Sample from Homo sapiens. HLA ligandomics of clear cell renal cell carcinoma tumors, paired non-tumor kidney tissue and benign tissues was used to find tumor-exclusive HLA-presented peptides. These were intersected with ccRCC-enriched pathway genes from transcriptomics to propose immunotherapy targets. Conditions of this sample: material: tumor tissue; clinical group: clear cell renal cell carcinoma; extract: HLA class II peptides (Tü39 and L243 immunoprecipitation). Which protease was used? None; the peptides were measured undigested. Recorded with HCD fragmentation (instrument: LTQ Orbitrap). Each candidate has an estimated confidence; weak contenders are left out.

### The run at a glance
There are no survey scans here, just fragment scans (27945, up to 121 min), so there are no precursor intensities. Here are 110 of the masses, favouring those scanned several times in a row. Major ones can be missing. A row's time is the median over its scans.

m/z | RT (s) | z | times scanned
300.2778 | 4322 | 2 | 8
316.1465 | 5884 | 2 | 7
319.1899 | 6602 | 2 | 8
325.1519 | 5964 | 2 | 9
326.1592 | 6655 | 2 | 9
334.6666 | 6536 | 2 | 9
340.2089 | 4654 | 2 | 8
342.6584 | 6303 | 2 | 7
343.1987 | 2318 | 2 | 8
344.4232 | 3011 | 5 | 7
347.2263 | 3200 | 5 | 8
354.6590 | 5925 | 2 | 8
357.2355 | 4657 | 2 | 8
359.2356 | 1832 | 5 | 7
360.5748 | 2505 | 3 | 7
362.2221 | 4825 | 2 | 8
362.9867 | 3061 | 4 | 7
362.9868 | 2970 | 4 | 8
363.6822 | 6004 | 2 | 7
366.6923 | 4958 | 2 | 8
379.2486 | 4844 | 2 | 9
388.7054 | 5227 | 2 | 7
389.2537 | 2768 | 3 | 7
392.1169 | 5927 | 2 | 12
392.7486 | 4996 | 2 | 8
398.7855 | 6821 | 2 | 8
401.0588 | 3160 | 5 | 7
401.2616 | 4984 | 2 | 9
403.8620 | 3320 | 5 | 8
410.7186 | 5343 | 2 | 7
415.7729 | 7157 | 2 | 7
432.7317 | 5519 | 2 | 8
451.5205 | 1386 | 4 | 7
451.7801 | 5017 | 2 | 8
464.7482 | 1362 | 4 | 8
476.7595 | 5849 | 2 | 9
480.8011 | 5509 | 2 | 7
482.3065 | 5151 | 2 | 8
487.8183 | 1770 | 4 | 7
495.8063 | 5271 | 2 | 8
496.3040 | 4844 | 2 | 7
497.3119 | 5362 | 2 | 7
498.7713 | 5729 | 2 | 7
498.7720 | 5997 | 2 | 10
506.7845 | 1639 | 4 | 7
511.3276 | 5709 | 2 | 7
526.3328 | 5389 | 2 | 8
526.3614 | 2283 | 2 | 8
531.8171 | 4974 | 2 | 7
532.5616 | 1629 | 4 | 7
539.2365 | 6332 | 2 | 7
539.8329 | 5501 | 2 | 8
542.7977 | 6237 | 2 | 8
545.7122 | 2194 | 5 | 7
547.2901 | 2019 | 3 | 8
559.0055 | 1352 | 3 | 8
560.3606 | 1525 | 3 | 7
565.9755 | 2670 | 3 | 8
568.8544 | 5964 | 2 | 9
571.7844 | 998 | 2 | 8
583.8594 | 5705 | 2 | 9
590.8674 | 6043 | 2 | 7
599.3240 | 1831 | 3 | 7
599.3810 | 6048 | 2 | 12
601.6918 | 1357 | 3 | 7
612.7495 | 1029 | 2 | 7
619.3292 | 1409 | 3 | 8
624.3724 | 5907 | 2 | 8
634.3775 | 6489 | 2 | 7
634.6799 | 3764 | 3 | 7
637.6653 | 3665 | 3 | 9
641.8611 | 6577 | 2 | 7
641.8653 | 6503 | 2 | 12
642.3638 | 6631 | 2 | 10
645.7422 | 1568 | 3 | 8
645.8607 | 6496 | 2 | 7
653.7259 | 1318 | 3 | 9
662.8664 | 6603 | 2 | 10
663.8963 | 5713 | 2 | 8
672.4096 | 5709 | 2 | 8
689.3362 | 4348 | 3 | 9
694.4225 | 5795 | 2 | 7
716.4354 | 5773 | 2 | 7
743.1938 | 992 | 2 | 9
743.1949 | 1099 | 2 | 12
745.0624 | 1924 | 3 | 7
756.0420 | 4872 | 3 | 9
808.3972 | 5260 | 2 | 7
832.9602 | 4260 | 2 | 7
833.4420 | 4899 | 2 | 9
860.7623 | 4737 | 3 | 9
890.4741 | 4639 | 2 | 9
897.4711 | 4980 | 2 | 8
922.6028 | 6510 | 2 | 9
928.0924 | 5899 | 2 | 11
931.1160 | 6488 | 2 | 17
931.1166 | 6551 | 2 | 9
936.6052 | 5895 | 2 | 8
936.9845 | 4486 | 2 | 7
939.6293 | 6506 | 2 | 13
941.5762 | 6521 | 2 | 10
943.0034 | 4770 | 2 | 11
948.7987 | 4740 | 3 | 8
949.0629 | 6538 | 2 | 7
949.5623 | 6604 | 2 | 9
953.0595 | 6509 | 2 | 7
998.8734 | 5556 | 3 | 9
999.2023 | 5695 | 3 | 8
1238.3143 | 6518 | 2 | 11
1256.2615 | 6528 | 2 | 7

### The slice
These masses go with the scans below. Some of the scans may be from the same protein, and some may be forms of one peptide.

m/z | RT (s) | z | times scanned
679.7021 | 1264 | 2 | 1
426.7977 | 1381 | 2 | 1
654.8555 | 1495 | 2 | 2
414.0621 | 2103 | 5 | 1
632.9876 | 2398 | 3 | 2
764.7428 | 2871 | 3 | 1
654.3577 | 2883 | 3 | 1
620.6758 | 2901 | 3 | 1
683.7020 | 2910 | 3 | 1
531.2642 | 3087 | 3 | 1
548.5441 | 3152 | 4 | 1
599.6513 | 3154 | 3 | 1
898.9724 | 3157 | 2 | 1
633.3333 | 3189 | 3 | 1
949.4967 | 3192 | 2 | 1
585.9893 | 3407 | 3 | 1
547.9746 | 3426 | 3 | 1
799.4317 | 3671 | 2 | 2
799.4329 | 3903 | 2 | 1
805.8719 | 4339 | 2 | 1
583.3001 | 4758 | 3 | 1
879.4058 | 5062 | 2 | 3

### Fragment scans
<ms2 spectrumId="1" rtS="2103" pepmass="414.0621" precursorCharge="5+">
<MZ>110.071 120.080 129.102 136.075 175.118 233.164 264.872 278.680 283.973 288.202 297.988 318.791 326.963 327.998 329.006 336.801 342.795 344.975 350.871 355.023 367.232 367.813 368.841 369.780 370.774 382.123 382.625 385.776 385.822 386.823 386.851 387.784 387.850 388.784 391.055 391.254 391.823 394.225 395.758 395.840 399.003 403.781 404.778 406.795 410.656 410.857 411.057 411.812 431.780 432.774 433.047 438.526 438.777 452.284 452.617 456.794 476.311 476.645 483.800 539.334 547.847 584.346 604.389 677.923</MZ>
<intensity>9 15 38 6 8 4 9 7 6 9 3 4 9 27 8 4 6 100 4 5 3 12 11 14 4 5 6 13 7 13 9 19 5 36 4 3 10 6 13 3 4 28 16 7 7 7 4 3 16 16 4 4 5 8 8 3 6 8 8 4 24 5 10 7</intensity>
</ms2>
Leading candidate: DKRALKFIKKRVGTHIR [highly likely]
Protein: Large ribosomal subunit protein eL36 (RPL36, Q9Y3U8)
Fragment annotation: {"175.118": "y1", "288.202": "y2", "483.800": "y8++", "547.847": "y9++", "604.389": "y10++", "677.923": "y11++", "452.284": "y11+++", "391.055": "y16^5", "584.346": "b5", "539.334": "y9-NH3++", "410.656": "prec-NH3^5", "110.071": "imm. H", "120.080": "imm. F", "391.254": "y16^5 isotope", "410.857": "prec-NH3^5 isotope", "411.057": "prec-NH3^5 2nd isotope", "452.617": "y11+++ isotope"}

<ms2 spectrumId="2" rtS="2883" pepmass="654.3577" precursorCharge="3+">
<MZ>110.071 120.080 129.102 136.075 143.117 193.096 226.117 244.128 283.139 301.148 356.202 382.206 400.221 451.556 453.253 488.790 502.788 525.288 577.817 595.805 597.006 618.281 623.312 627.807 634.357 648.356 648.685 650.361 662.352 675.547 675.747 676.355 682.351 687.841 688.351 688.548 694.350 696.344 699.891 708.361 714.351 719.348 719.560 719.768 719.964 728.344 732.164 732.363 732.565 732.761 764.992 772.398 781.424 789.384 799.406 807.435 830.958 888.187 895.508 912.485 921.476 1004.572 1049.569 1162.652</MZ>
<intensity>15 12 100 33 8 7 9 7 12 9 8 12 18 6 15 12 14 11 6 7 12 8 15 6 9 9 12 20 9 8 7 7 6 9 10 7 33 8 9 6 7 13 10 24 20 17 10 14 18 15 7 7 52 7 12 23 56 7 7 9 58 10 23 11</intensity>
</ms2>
Leading candidate: GDKVYVHLKNLASRPYT [almost certain]
Protein: Ceruloplasmin (CP, P00450)
Fragment annotation: {"623.312": "y5", "694.350": "y6", "807.435": "y7", "921.476": "y8", "1049.569": "y9", "525.288": "y9++", "1162.652": "y10", "650.361": "y11++", "699.891": "y12++", "781.424": "y13++", "830.958": "y14++", "597.006": "y15+++", "301.148": "b3", "400.221": "b4", "662.352": "b6", "799.406": "b7", "912.485": "b8", "577.817": "b10++", "634.357": "b11++", "283.139": "b3-H2O", "382.206": "b4-H2O", "648.356": "prec-H2O+++", "648.685": "prec-NH3+++", "244.128": "int DK", "110.071": "imm. H", "136.075": "imm. Y"}

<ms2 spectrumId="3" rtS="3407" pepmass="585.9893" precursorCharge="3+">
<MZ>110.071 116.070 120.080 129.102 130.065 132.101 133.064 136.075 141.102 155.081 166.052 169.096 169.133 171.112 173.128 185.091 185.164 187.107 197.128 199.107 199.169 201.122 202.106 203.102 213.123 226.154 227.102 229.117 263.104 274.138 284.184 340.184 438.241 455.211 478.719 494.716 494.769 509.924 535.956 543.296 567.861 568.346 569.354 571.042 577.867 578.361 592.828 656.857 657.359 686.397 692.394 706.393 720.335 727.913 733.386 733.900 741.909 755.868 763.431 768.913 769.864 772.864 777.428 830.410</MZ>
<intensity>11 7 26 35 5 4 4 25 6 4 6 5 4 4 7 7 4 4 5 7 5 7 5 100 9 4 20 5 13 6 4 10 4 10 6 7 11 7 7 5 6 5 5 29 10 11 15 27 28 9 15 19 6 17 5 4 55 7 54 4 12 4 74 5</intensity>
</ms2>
Leading candidate: NRGIYLRDPVQVAAPS [highly likely]
Protein: Tripeptidyl-peptidase 2 (TPP2, P29144)
Fragment annotation: {"203.102": "y2", "274.138": "y3", "494.769": "b8++", "543.296": "b9++", "592.828": "b10++", "656.857": "b11++", "706.393": "b12++", "741.909": "b13++", "777.428": "b14++", "185.091": "y2-H2O", "768.913": "b14-NH3++", "141.102": "int AP-CO", "169.096": "int AP", "169.133": "int PV-CO", "171.112": "int GI", "197.128": "int PV", "136.075": "imm. Y", "657.359": "b11++ isotope"}

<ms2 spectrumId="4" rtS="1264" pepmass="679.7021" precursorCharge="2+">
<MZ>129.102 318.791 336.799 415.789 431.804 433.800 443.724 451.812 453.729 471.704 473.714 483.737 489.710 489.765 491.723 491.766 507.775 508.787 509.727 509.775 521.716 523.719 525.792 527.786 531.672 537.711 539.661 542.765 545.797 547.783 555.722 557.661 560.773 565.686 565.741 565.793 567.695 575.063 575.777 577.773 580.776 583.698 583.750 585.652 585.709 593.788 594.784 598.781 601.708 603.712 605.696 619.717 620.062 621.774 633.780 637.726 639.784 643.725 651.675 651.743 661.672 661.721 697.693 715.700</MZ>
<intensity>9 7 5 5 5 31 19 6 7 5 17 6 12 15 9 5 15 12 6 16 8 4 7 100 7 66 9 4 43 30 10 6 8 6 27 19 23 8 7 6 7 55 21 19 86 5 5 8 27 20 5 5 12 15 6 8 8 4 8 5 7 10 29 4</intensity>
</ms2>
Leading candidate: no confident match

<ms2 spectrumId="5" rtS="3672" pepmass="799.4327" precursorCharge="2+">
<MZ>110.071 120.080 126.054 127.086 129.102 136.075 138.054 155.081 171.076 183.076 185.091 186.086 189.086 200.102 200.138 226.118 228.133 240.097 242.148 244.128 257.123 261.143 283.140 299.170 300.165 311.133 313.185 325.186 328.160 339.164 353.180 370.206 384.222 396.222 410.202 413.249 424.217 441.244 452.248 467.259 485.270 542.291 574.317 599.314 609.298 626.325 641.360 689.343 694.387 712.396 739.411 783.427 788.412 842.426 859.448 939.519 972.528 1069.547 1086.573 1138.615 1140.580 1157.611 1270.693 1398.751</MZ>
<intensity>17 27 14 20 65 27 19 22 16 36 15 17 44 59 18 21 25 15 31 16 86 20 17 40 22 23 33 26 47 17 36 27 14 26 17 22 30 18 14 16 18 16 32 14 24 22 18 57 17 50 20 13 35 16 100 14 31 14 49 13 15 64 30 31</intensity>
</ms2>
Leading candidate: AQGALANIAVDKANLE [almost certain]
Protein: HLA class II histocompatibility antigen, DR alpha chain (HLA-DRA, P01903)
Fragment annotation: {"261.143": "y2", "574.317": "y5", "689.343": "y6", "788.412": "y7", "859.448": "y8", "972.528": "y9", "1086.573": "y10", "1157.611": "y11", "1270.693": "y12", "1398.751": "y14", "200.102": "b2", "257.123": "b3", "328.160": "b4", "441.244": "b5", "626.325": "b7", "739.411": "b8", "842.426": "y8-NH3", "1069.547": "y10-NH3", "1140.580": "y11-NH3", "183.076": "b2-NH3", "240.097": "b3-NH3", "311.133": "b4-NH3", "424.217": "b5-NH3", "609.298": "b7-NH3", "300.165": "a4", "413.249": "a5", "186.086": "int QG", "200.138": "int KA", "228.133": "int NI", "242.148": "int GAL", "244.128": "int DK", "299.170": "int LAN", "313.185": "int GALA", "370.206": "int QGAL"}

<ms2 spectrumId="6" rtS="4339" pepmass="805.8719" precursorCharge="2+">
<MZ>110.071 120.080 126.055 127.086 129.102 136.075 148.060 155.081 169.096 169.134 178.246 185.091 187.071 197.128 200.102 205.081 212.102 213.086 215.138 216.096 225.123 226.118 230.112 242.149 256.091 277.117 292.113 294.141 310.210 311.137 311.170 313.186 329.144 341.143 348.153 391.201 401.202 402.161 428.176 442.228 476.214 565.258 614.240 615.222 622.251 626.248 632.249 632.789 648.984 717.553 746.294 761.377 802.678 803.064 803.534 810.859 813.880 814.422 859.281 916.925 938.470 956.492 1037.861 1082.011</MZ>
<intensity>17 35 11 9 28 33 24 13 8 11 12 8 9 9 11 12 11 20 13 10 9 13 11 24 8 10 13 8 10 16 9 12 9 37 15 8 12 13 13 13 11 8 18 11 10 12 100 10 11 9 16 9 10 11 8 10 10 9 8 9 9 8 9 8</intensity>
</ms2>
Leading candidate: IQAEFYLNPDQSGE [almost certain]
Protein: HLA class II histocompatibility antigen, DR alpha chain (HLA-DRA, P01903)
Fragment annotation: {"148.060": "y1", "205.081": "y2", "292.113": "y3", "632.249": "y6", "746.294": "y7", "242.149": "b2", "313.186": "b3", "442.228": "b4", "187.071": "y2-H2O", "402.161": "y4-H2O", "614.240": "y6-H2O", "615.222": "y6-NH3", "225.123": "b2-NH3", "329.144": "int QAE", "341.143": "int PDQ", "348.153": "int AEF", "428.176": "int PDQS", "476.214": "int QAEF", "120.080": "imm. F", "136.075": "imm. Y"}

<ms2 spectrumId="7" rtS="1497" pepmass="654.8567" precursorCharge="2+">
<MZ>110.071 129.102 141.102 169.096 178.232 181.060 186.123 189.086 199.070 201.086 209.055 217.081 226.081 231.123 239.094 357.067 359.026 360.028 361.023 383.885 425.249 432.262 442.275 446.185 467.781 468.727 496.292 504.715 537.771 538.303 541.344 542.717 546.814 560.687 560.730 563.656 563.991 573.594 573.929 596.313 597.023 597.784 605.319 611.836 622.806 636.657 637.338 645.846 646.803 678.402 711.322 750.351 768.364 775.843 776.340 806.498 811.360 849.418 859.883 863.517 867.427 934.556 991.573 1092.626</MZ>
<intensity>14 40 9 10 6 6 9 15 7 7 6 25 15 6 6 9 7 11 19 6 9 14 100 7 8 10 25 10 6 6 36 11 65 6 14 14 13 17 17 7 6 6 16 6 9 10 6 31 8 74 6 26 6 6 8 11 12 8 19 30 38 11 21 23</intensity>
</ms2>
Leading candidate: SETGAGKHVPRAV [almost certain]
Protein: Tubulin alpha-1A chain (TUBA1A, Q71U36) (or a close relative)
Fragment annotation: {"442.275": "y4", "541.344": "y5", "678.402": "y6", "806.498": "y7", "863.517": "y8", "432.262": "y8++", "934.556": "y9", "467.781": "y9++", "991.573": "y10", "496.292": "y10++", "1092.626": "y11", "546.814": "y11++", "217.081": "b2", "446.185": "b5", "768.364": "b8", "867.427": "b9", "596.313": "b12++", "425.249": "y4-NH3", "538.303": "y11-NH3++", "199.070": "b2-H2O", "750.351": "b8-H2O", "849.418": "b9-H2O", "189.086": "a2", "645.846": "prec-H2O++", "186.123": "int GK", "110.071": "imm. H"}

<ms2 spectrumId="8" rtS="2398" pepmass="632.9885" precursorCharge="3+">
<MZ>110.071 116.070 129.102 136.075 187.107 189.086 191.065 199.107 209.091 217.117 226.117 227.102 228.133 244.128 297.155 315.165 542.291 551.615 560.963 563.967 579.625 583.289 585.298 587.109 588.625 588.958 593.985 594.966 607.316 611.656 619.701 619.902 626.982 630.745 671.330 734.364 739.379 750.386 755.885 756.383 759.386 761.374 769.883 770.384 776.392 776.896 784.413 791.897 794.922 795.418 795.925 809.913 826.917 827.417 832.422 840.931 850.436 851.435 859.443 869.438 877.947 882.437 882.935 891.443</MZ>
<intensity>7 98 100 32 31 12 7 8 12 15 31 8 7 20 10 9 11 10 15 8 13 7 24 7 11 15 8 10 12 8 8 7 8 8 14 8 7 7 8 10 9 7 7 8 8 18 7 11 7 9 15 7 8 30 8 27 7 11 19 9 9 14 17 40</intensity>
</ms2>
Leading candidate: DKANLEIM[Oxidation]TKRSNYTP [almost certain]
Protein: HLA class II histocompatibility antigen, DR alpha chain (HLA-DRA, P01903)
Fragment annotation: {"116.070": "y1", "217.117": "y2", "791.897": "y13++", "827.417": "y14++", "244.128": "b2", "315.165": "b3", "542.291": "b5", "671.330": "b6", "784.413": "b7", "759.386": "b13++", "891.443": "b15++", "199.107": "y2-H2O", "795.418": "y14-CH4SO++", "226.117": "b2-H2O", "227.102": "b2-NH3", "297.155": "b3-H2O", "750.386": "b13-H2O++", "882.437": "b15-H2O++", "882.935": "b15-NH3++", "611.656": "prec-CH4SO+++", "626.982": "prec-H2O+++", "228.133": "int NL", "136.075": "imm. Y", "795.925": "y14-CH4SO++ isotope"}

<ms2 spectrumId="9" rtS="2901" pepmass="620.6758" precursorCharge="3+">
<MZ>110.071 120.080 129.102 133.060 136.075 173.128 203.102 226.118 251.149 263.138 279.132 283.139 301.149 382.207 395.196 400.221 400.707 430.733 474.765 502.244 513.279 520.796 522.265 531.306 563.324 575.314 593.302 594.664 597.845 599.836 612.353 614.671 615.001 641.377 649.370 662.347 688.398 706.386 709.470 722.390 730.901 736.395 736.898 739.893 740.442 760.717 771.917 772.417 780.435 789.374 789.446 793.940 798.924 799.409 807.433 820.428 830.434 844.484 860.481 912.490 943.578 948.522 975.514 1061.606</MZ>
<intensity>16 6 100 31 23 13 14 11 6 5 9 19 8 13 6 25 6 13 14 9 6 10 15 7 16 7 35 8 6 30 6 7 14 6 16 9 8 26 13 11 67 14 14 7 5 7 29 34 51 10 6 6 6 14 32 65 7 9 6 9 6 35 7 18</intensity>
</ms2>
Compared with scan 2, the neutral mass is about 101.05 Da lighter. The peaks in common include scan 2's b3, b4, b6, b7 and b8. Moved by the same mass: scan 2's y5 to 522.265 (y4 here), y6 to 593.302 (y5 here), y7 to 706.386 (y6 here), y8 to 820.428 (y7 here), y9 to 948.522 (y8 here).
Leading candidate: GDKVYVHLKNLASRPY [almost certain]
Protein: Ceruloplasmin (CP, P00450)
Fragment annotation: {"279.132": "y2", "522.265": "y4", "593.302": "y5", "706.386": "y6", "820.428": "y7", "948.522": "y8", "474.765": "y8++", "1061.606": "y9", "531.306": "y9++", "599.836": "y10++", "649.370": "y11++", "730.901": "y12++", "780.435": "y13++", "844.484": "y14++", "563.324": "y14+++", "301.149": "b3", "400.221": "b4", "662.347": "b6", "799.409": "b7", "912.490": "b8", "520.796": "b9++", "722.390": "y12-NH3++", "771.917": "y13-NH3++", "283.139": "b3-H2O", "382.207": "b4-H2O", "614.671": "prec-H2O+++", "615.001": "prec-NH3+++", "251.149": "int HL", "263.138": "int VY", "513.279": "int YVHL", "110.071": "imm. H", "136.075": "imm. Y", "772.417": "y13-NH3++ isotope"}
Probably co-isolated: RPKDYEVDATLKSLNN, 3+, precursor 621.66. Ions: y1 133.060, y5 575.314, y6 688.398, y7 789.446, y8 860.481

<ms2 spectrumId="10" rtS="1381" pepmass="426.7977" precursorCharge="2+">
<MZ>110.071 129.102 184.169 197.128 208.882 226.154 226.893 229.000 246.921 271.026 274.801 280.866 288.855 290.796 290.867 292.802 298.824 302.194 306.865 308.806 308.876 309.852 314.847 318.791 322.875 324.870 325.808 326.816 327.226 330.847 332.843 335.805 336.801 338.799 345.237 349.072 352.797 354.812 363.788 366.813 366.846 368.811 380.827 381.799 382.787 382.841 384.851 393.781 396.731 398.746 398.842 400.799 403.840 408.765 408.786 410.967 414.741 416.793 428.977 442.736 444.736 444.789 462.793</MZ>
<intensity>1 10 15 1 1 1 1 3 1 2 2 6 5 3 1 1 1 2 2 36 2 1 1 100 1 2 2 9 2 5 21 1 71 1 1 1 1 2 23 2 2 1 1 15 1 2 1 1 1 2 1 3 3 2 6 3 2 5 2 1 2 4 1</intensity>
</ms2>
Leading candidate: unidentified

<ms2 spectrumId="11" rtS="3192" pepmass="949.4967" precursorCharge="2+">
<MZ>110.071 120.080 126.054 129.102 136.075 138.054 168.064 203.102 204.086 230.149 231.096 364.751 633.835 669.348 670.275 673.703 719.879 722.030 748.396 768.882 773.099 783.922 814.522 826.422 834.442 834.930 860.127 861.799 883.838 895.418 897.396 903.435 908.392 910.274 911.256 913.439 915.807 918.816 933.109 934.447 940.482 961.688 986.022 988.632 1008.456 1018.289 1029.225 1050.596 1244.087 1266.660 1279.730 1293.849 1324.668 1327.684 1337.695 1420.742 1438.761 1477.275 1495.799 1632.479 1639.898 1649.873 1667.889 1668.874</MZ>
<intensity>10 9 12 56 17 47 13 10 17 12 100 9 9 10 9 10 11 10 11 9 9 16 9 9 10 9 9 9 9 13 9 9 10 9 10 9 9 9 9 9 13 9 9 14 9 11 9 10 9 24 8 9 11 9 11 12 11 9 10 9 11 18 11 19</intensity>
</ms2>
Leading candidate: TKPSPRLGELTVTDATPD [highly likely]
Protein: Tenascin-X (TNXB, P22105)
Fragment annotation: {"231.096": "y2", "834.930": "y16++", "230.149": "b2", "1279.730": "b12", "1495.799": "b14", "748.396": "b14++", "783.922": "b15++", "1667.889": "b16", "834.442": "b16++", "826.422": "y16-NH3++", "1649.873": "b16-H2O", "1639.898": "a16", "940.482": "prec-H2O++"}

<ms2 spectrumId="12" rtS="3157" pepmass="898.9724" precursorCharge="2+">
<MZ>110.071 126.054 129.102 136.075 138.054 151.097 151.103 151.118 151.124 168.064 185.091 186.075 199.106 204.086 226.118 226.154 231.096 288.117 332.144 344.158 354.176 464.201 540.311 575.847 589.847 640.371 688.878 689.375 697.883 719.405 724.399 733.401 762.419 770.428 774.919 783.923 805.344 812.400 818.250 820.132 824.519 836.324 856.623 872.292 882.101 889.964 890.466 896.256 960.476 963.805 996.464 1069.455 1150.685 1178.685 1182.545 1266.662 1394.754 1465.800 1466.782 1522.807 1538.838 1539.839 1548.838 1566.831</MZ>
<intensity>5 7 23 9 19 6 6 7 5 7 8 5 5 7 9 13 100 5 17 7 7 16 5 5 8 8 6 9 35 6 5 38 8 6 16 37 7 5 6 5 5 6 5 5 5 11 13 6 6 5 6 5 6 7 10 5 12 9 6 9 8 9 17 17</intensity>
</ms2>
Against scan 11, the neutral mass is about 101.05 Da lighter. Shared peaks include scan 11's y2. Moved by the same mass, divided by the ion's charge: scan 11's b12 to 1178.685 (b11 here), b14 to 1394.754 (b13 here), b14++ to 697.883 (b13++ here), b15++ to 733.401 (b14++ here), b16 to 1566.831 (b15 here).
Leading candidate: KPSPRLGELTVTDATPD [highly likely]
Protein: Tenascin-X (TNXB, P22105)
Fragment annotation: {"231.096": "y2", "332.144": "y3", "226.154": "b2", "540.311": "b10++", "1178.685": "b11", "589.847": "b11++", "640.371": "b12++", "1394.754": "b13", "697.883": "b13++", "1465.800": "b14", "733.401": "b14++", "1566.831": "b15", "783.923": "b15++", "688.878": "b13-H2O++", "689.375": "b13-NH3++", "724.399": "b14-H2O++", "1548.838": "b15-H2O", "774.919": "b15-H2O++", "1150.685": "a11", "1538.838": "a15", "889.964": "prec-H2O++", "185.091": "int PS", "199.106": "int TP", "288.117": "int TDA", "890.466": "prec-H2O++ isotope", "1539.839": "a15 isotope"}

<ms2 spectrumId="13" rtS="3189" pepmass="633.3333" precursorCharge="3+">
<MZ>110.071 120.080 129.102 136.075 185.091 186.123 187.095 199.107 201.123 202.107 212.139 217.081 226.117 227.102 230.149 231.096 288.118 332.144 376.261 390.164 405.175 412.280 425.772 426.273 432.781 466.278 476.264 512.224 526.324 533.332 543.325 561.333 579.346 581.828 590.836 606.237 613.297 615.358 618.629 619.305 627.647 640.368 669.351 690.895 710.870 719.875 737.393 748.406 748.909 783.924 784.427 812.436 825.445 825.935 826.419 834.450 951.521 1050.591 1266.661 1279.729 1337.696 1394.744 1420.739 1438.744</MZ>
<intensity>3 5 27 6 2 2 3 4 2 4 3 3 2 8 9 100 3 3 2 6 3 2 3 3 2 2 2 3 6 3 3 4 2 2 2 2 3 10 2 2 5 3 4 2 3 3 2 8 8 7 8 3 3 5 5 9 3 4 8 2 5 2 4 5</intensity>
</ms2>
Same neutral mass as scan 11, at another charge and at about the same time. Recurring here: that scan's b2, b12, b14++, b15++, b16++ and y2.
Leading candidate: TKPSPRLGELTVTDATPD [highly likely]
Protein: Tenascin-X (TNXB, P22105)
Fragment annotation: {"231.096": "y2", "332.144": "y3", "230.149": "b2", "590.836": "b11++", "1279.729": "b12", "640.368": "b12++", "690.895": "b13++", "748.406": "b14++", "783.924": "b15++", "834.450": "b16++", "212.139": "b2-H2O", "199.107": "b4-NH3++", "581.828": "b11-H2O++", "825.445": "b16-H2O++", "825.935": "b16-NH3++", "185.091": "int PS", "201.123": "int TV", "217.081": "int TD", "288.118": "int TDA", "748.909": "b14++ isotope", "784.427": "b15++ isotope"}

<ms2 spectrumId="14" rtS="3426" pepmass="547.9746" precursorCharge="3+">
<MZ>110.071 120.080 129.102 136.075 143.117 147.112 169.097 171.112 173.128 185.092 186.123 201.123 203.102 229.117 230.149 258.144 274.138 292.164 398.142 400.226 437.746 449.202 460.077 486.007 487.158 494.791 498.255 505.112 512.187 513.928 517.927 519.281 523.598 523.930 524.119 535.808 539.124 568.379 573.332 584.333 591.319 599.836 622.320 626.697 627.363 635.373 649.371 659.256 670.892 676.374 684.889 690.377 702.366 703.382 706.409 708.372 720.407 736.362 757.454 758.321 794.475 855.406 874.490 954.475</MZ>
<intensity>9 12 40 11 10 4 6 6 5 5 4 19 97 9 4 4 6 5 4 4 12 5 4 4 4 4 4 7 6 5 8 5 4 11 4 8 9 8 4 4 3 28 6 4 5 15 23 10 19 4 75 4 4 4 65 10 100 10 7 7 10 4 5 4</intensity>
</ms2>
Compared with scan 3, the neutral mass is about 114.04 Da lighter. Shared peaks include that scan's y2 and y3. Shifted by that mass, divided by the ion's charge: scan 3's b8++ to 437.746 (b7++ here), b10++ to 535.808 (b9++ here), b11++ to 599.836 (b10++ here), b12++ to 649.371 (b11++ here), b13++ to 684.889 (b12++ here).
Leading candidate: RGIYLRDPVQVAAPS [highly likely]
Protein: Tripeptidyl-peptidase 2 (TPP2, P29144)
Fragment annotation: {"203.102": "y2", "274.138": "y3", "874.490": "b7", "437.746": "b7++", "535.808": "b9++", "599.836": "b10++", "649.371": "b11++", "684.889": "b12++", "720.407": "b13++", "185.092": "y2-H2O", "591.319": "b10-NH3++", "676.374": "b12-NH3++", "143.117": "int GI-CO", "169.097": "int AP", "171.112": "int GI", "136.075": "imm. Y"}
Probably co-isolated: VEGIYKVEIDTKSY, 3+, precursor 548.62. Ions: b2 229.117, y4 498.255, b6 690.377, y7 855.406, y8 954.475

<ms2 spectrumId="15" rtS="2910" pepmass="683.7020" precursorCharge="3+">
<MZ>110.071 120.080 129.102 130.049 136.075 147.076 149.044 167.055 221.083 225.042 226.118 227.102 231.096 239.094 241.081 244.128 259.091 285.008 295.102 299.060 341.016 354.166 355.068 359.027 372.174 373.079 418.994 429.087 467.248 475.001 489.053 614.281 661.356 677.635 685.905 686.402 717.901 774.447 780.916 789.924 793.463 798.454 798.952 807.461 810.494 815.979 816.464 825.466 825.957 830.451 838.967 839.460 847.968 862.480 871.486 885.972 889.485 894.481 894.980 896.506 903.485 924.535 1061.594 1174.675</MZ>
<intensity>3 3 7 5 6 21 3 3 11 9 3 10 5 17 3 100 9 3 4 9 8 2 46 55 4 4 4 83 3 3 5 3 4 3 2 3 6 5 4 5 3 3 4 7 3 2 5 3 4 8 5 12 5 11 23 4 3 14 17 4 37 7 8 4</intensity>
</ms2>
Leading candidate: EEILM[Oxidation]LHNKLRGQVQPQ [highly likely]
Protein: Cysteine-rich secretory protein LCCL domain-containing 2 (CRISPLD2, Q9H0B8)
Fragment annotation: {"147.076": "y1", "244.128": "y2", "259.091": "b2", "372.174": "b3", "789.924": "b13++", "839.460": "b14++", "903.485": "b15++", "130.049": "y1-NH3", "226.118": "y2-H2O", "227.102": "y2-NH3", "241.081": "b2-H2O", "354.166": "b3-H2O", "467.248": "b4-H2O", "614.281": "b5-H2O", "780.916": "b13-H2O++", "830.451": "b14-H2O++", "894.481": "b15-H2O++", "894.980": "b15-NH3++", "231.096": "a2", "110.071": "imm. H"}

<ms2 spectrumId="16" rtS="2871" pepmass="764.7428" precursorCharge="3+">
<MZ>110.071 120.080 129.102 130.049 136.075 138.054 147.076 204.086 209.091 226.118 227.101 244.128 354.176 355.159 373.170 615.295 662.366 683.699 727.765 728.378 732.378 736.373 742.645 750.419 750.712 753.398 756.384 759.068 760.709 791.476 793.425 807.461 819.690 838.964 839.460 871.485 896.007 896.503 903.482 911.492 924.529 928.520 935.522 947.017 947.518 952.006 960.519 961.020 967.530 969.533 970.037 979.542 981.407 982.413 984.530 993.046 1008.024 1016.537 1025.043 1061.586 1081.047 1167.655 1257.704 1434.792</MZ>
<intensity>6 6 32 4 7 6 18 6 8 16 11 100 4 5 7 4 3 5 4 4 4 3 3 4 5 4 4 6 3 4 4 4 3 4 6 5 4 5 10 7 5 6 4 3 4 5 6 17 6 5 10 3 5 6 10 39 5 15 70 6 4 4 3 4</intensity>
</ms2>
Relative to scan 15, this peptide measures about 243.12 Da heavier. Recurring here: that scan's y1. Moved by the same mass, divided by the ion's charge: scan 15's b3 to 615.295 (b5 here), b14++ to 961.020 (b16++ here), b15++ to 1025.043 (b17++ here).
Leading candidate: DKEEILM[Oxidation]LHNKLRGQVQPQ [almost certain]
Protein: Cysteine-rich secretory protein LCCL domain-containing 2 (CRISPLD2, Q9H0B8)
Fragment annotation: {"147.076": "y1", "1167.655": "y10", "839.460": "y14++", "896.007": "y15++", "960.519": "y16++", "683.699": "y17+++", "244.128": "b2", "373.170": "b3", "615.295": "b5", "728.378": "b6", "961.020": "b16++", "1025.043": "b17++", "130.049": "y1-NH3", "354.176": "y3-H2O", "807.461": "y14-CH4SO++", "928.520": "y16-CH4SO++", "226.118": "b2-H2O", "227.101": "b2-NH3", "355.159": "b3-H2O", "732.378": "b12-NH3++", "952.006": "b16-H2O++", "1016.537": "b17-NH3++", "759.068": "prec-NH3+++", "110.071": "imm. H", "896.503": "y15++ isotope"}

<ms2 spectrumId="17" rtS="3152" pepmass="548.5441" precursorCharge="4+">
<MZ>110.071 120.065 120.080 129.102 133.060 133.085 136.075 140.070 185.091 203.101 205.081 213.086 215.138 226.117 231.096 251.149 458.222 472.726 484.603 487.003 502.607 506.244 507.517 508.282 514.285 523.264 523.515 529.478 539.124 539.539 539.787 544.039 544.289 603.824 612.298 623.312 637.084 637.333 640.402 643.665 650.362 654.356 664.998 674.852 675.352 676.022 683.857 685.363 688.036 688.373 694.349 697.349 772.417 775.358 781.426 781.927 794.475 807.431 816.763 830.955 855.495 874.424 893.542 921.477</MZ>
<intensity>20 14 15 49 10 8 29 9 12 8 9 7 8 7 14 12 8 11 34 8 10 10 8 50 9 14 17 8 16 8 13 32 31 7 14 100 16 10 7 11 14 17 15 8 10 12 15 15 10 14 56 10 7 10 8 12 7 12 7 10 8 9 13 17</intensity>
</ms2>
Relative to scan 2, this peptide measures about 230.10 Da heavier. The peaks in common include that scan's y5, y6, y7, y8, y11++, y13++ and y14++.
Leading candidate: ETGDKVYVHLKNLASRPYT [almost certain]
Protein: Ceruloplasmin (CP, P00450)
Fragment annotation: {"120.065": "y1", "623.312": "y5", "694.349": "y6", "807.431": "y7", "921.477": "y8", "650.362": "y11++", "781.426": "y13++", "830.955": "y14++", "654.356": "y17+++", "688.036": "y18+++", "231.096": "b2", "772.417": "y13-H2O++", "213.086": "b2-H2O", "612.298": "b6-H2O", "775.358": "b7-H2O", "874.424": "b8-H2O", "506.244": "b9-H2O++", "683.857": "b12-H2O++", "203.101": "a2", "544.039": "prec-H2O++++", "544.289": "prec-NH3++++", "251.149": "int HL", "110.071": "imm. H", "136.075": "imm. Y", "688.373": "y18+++ isotope", "781.927": "y13++ isotope"}

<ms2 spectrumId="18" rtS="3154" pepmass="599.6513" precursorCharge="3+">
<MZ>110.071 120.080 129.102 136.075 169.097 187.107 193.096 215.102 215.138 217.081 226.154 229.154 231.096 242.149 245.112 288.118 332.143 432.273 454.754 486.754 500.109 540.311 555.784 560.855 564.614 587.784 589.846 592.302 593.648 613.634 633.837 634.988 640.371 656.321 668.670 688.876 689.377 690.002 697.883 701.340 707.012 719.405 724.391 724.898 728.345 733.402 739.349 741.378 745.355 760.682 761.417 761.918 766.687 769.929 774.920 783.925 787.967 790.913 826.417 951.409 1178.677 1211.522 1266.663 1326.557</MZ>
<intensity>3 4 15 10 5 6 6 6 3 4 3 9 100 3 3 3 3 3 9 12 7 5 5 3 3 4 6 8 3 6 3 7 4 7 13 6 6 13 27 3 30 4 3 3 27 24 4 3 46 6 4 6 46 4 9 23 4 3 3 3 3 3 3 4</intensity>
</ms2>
The same neutral mass as scan 12, in a different charge state and at about the same time. Recurring here: scan 12's b11, b11++, b12++, b13++, b14++, b15++, y2 and y3.
Leading candidate: KPSPRLGELTVTDATPD [highly likely]
Protein: Tenascin-X (TNXB, P22105)
Fragment annotation: {"231.096": "y2", "332.143": "y3", "226.154": "b2", "540.311": "b10++", "1178.677": "b11", "589.846": "b11++", "640.371": "b12++", "697.883": "b13++", "733.402": "b14++", "783.925": "b15++", "688.876": "b13-H2O++", "724.391": "b14-H2O++", "774.920": "b15-H2O++", "593.648": "prec-H2O+++", "288.118": "int TDA", "689.377": "b13-H2O++ isotope", "724.898": "b14-H2O++ isotope"}

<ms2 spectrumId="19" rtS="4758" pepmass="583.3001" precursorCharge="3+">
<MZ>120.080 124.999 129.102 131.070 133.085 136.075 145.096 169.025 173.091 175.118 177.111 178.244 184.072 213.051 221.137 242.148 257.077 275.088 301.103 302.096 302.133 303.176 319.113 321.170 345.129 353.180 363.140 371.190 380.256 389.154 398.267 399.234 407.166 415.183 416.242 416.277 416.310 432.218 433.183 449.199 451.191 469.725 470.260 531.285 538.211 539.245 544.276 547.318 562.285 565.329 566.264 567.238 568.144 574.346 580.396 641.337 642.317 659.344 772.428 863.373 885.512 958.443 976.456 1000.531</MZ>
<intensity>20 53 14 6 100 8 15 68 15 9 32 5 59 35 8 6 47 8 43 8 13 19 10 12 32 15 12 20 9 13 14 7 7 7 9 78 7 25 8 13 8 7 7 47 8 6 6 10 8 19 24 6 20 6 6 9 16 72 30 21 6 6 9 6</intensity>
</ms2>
Leading candidate: TAEFLGEDLLQVEQR [almost certain]
Protein: SH3 domain-binding protein 1 (SH3BP1, Q9Y3L3)
Fragment annotation: {"175.118": "y1", "303.176": "y2", "432.218": "y3", "531.285": "y4", "659.344": "y5", "772.428": "y6", "885.512": "y7", "1000.531": "y8", "173.091": "b2", "302.133": "b3", "449.199": "b4", "562.285": "b5", "863.373": "b8", "976.456": "b9", "641.337": "y5-H2O", "642.317": "y5-NH3", "321.170": "y5-H2O++", "544.276": "b5-H2O", "958.443": "b9-H2O", "145.096": "a2", "302.096": "int GED", "415.183": "int LGED", "470.260": "int DLLQ", "120.080": "imm. F"}

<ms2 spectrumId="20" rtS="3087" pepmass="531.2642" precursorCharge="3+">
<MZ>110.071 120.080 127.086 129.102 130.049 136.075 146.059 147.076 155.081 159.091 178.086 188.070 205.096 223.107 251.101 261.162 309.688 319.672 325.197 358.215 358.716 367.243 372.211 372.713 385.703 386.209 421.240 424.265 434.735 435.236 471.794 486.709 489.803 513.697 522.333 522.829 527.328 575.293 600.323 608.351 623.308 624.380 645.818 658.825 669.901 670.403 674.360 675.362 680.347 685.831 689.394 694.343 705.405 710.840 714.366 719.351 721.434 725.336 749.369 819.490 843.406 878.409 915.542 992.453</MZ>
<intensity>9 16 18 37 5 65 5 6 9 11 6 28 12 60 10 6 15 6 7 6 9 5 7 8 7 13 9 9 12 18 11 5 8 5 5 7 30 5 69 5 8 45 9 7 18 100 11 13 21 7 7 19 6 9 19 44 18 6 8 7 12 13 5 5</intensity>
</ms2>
Leading candidate: GPFRYQENPRAAW [almost certain]
Protein: Semaphorin-5B (SEMA5B, Q9P283)
Fragment annotation: {"205.096": "y1", "600.323": "y5", "714.366": "y6", "843.406": "y7", "645.818": "y10++", "719.351": "y11++", "155.081": "b2", "749.369": "b6", "878.409": "b7", "992.453": "b8", "623.308": "b10++", "658.825": "b11++", "694.343": "b12++", "710.840": "y11-NH3++", "685.831": "b12-NH3++", "127.086": "a2", "325.197": "int PRA", "120.080": "imm. F", "136.075": "imm. Y", "159.091": "imm. W"}
Probably co-isolated: SYPARVPPPPPIARA, 3+, precursor 530.30. Ions: b2 251.101, y5 527.328, b5 575.293, y6 624.380, b6 674.360, y7 721.434, y9 915.542

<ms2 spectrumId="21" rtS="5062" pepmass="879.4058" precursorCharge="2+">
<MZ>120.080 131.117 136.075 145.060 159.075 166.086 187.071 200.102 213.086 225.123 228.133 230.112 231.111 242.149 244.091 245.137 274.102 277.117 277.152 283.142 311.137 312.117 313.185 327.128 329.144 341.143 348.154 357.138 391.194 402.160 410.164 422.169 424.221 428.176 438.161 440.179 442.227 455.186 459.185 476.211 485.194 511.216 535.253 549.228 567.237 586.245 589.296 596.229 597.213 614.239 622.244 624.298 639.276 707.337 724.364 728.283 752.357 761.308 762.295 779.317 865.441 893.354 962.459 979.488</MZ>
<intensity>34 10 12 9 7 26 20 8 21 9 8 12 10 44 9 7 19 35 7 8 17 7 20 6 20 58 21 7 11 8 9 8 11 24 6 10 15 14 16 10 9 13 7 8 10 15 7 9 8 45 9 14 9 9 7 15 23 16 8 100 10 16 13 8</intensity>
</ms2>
Relative to scan 6, the neutral mass is about 147.07 Da heavier. Shared peaks include scan 6's b2, b3 and b4. Moved by the same mass: that scan's y6 to 779.317 (y7 here), y7 to 893.354 (y8 here).
Leading candidate: IQAEFYLNPDQSGEF [almost certain]
Protein: HLA class II histocompatibility antigen, DR alpha chain (HLA-DRA, P01903)
Fragment annotation: {"166.086": "y1", "567.237": "y5", "779.317": "y7", "893.354": "y8", "242.149": "b2", "313.185": "b3", "442.227": "b4", "589.296": "b5", "752.357": "b6", "865.441": "b7", "979.488": "b8", "277.117": "y2-H2O", "549.228": "y5-H2O", "761.308": "y7-H2O", "762.295": "y7-NH3", "225.123": "b2-NH3", "424.221": "b4-H2O", "962.459": "b8-NH3", "724.364": "a6", "145.060": "int SG", "159.075": "int GE-CO", "187.071": "int GE", "200.102": "int QA", "213.086": "int PD", "228.133": "int LN", "244.091": "int DQ", "274.102": "int SGE", "277.152": "int YL", "283.142": "int FY-CO", "311.137": "int FY", "327.128": "int NPD", "329.144": "int QAE", "341.143": "int PDQ", "348.154": "int AEF", "391.194": "int YLN", "402.160": "int QSGE", "422.169": "int EFY-H2O", "428.176": "int PDQS", "440.179": "int EFY", "455.186": "int NPDQ", "476.211": "int QAEF", "485.194": "int PDQSG", "511.216": "int AEFY", "614.239": "int PDQSGE", "120.080": "imm. F", "136.075": "imm. Y"}

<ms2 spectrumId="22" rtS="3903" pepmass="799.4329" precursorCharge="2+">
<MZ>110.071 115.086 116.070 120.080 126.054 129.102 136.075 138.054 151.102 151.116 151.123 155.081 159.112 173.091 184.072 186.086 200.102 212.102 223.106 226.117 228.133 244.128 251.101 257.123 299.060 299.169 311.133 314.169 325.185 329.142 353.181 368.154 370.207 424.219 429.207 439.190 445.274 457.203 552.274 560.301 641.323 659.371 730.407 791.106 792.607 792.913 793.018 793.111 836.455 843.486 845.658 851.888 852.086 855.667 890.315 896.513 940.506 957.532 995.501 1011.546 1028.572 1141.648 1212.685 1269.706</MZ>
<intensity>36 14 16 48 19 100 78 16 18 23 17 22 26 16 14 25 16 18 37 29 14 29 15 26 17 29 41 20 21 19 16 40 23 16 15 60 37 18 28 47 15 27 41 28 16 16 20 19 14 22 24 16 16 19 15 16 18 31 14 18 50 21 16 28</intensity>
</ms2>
Leading candidate: EAQGALANIAVDKANL [almost certain]
Protein: HLA class II histocompatibility antigen, DR alpha chain (HLA-DRA, P01903)
Fragment annotation: {"445.274": "y4", "560.301": "y5", "659.371": "y6", "730.407": "y7", "843.486": "y8", "957.532": "y9", "1028.572": "y10", "1141.648": "y11", "1212.685": "y12", "1269.706": "y13", "329.142": "b3", "457.203": "b5", "641.323": "b7", "228.133": "y2-H2O", "299.169": "y3-H2O", "940.506": "y9-NH3", "1011.546": "y10-NH3", "311.133": "b3-H2O", "368.154": "b4-H2O", "439.190": "b5-H2O", "552.274": "b6-H2O", "173.091": "a2", "429.207": "a5", "257.123": "int AQG", "370.207": "int QGAL"}

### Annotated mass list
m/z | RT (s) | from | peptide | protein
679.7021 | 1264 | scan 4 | unknown | -
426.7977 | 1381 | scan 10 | unknown | -
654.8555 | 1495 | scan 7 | SETGAGKHVPRAV | TUBA1A (or a close relative)
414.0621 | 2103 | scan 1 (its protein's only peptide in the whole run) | DKRALKFIKKRVGTHIR | RPL36 (rests on one peptide)
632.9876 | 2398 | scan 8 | DKANLEIM[Oxidation]TKRSNYTP | HLA-DRA
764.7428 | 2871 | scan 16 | DKEEILM[Oxidation]LHNKLRGQVQPQ | CRISPLD2
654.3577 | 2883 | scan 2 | GDKVYVHLKNLASRPYT | CP
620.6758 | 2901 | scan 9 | GDKVYVHLKNLASRPY | CP
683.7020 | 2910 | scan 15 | EEILM[Oxidation]LHNKLRGQVQPQ | CRISPLD2
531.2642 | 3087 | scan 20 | GPFRYQENPRAAW | SEMA5B
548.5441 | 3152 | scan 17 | ETGDKVYVHLKNLASRPYT | CP
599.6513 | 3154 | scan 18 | KPSPRLGELTVTDATPD | TNXB
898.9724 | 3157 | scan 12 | KPSPRLGELTVTDATPD | TNXB
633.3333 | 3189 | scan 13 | TKPSPRLGELTVTDATPD | TNXB
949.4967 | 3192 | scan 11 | TKPSPRLGELTVTDATPD | TNXB
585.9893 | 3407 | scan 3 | NRGIYLRDPVQVAAPS | TPP2
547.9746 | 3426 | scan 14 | RGIYLRDPVQVAAPS | TPP2
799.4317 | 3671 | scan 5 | AQGALANIAVDKANLE | HLA-DRA
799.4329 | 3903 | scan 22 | EAQGALANIAVDKANL | HLA-DRA
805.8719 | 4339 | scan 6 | IQAEFYLNPDQSGE | HLA-DRA
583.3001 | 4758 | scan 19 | TAEFLGEDLLQVEQR | SH3BP1
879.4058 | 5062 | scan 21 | IQAEFYLNPDQSGEF | HLA-DRA

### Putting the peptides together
- Scans 2, 9 and 17: 3 peptides of Ceruloplasmin (CP, P00450). These scans cover residues 100-118 of its 1065 residues.
- Scans 3 and 14: 2 peptides of Tripeptidyl-peptidase 2 (TPP2, P29144). These scans cover residues 530-545 of its 1249 residues.
- Scans 5, 6, 8, 21 and 22: 5 peptides of HLA class II histocompatibility antigen, DR alpha chain (HLA-DRA, P01903). These scans cover residues 33-47 and 80-106 of its 254 residues.
- Scans 11, 12, 13 and 18: 2 peptides of Tenascin-X (TNXB, P22105). These scans cover residues 3352-3369 of its 4244 residues.
- Scans 15 and 16: 2 peptides of Cysteine-rich secretory protein LCCL domain-containing 2 (CRISPLD2, Q9H0B8). These scans cover residues 55-73 of its 497 residues.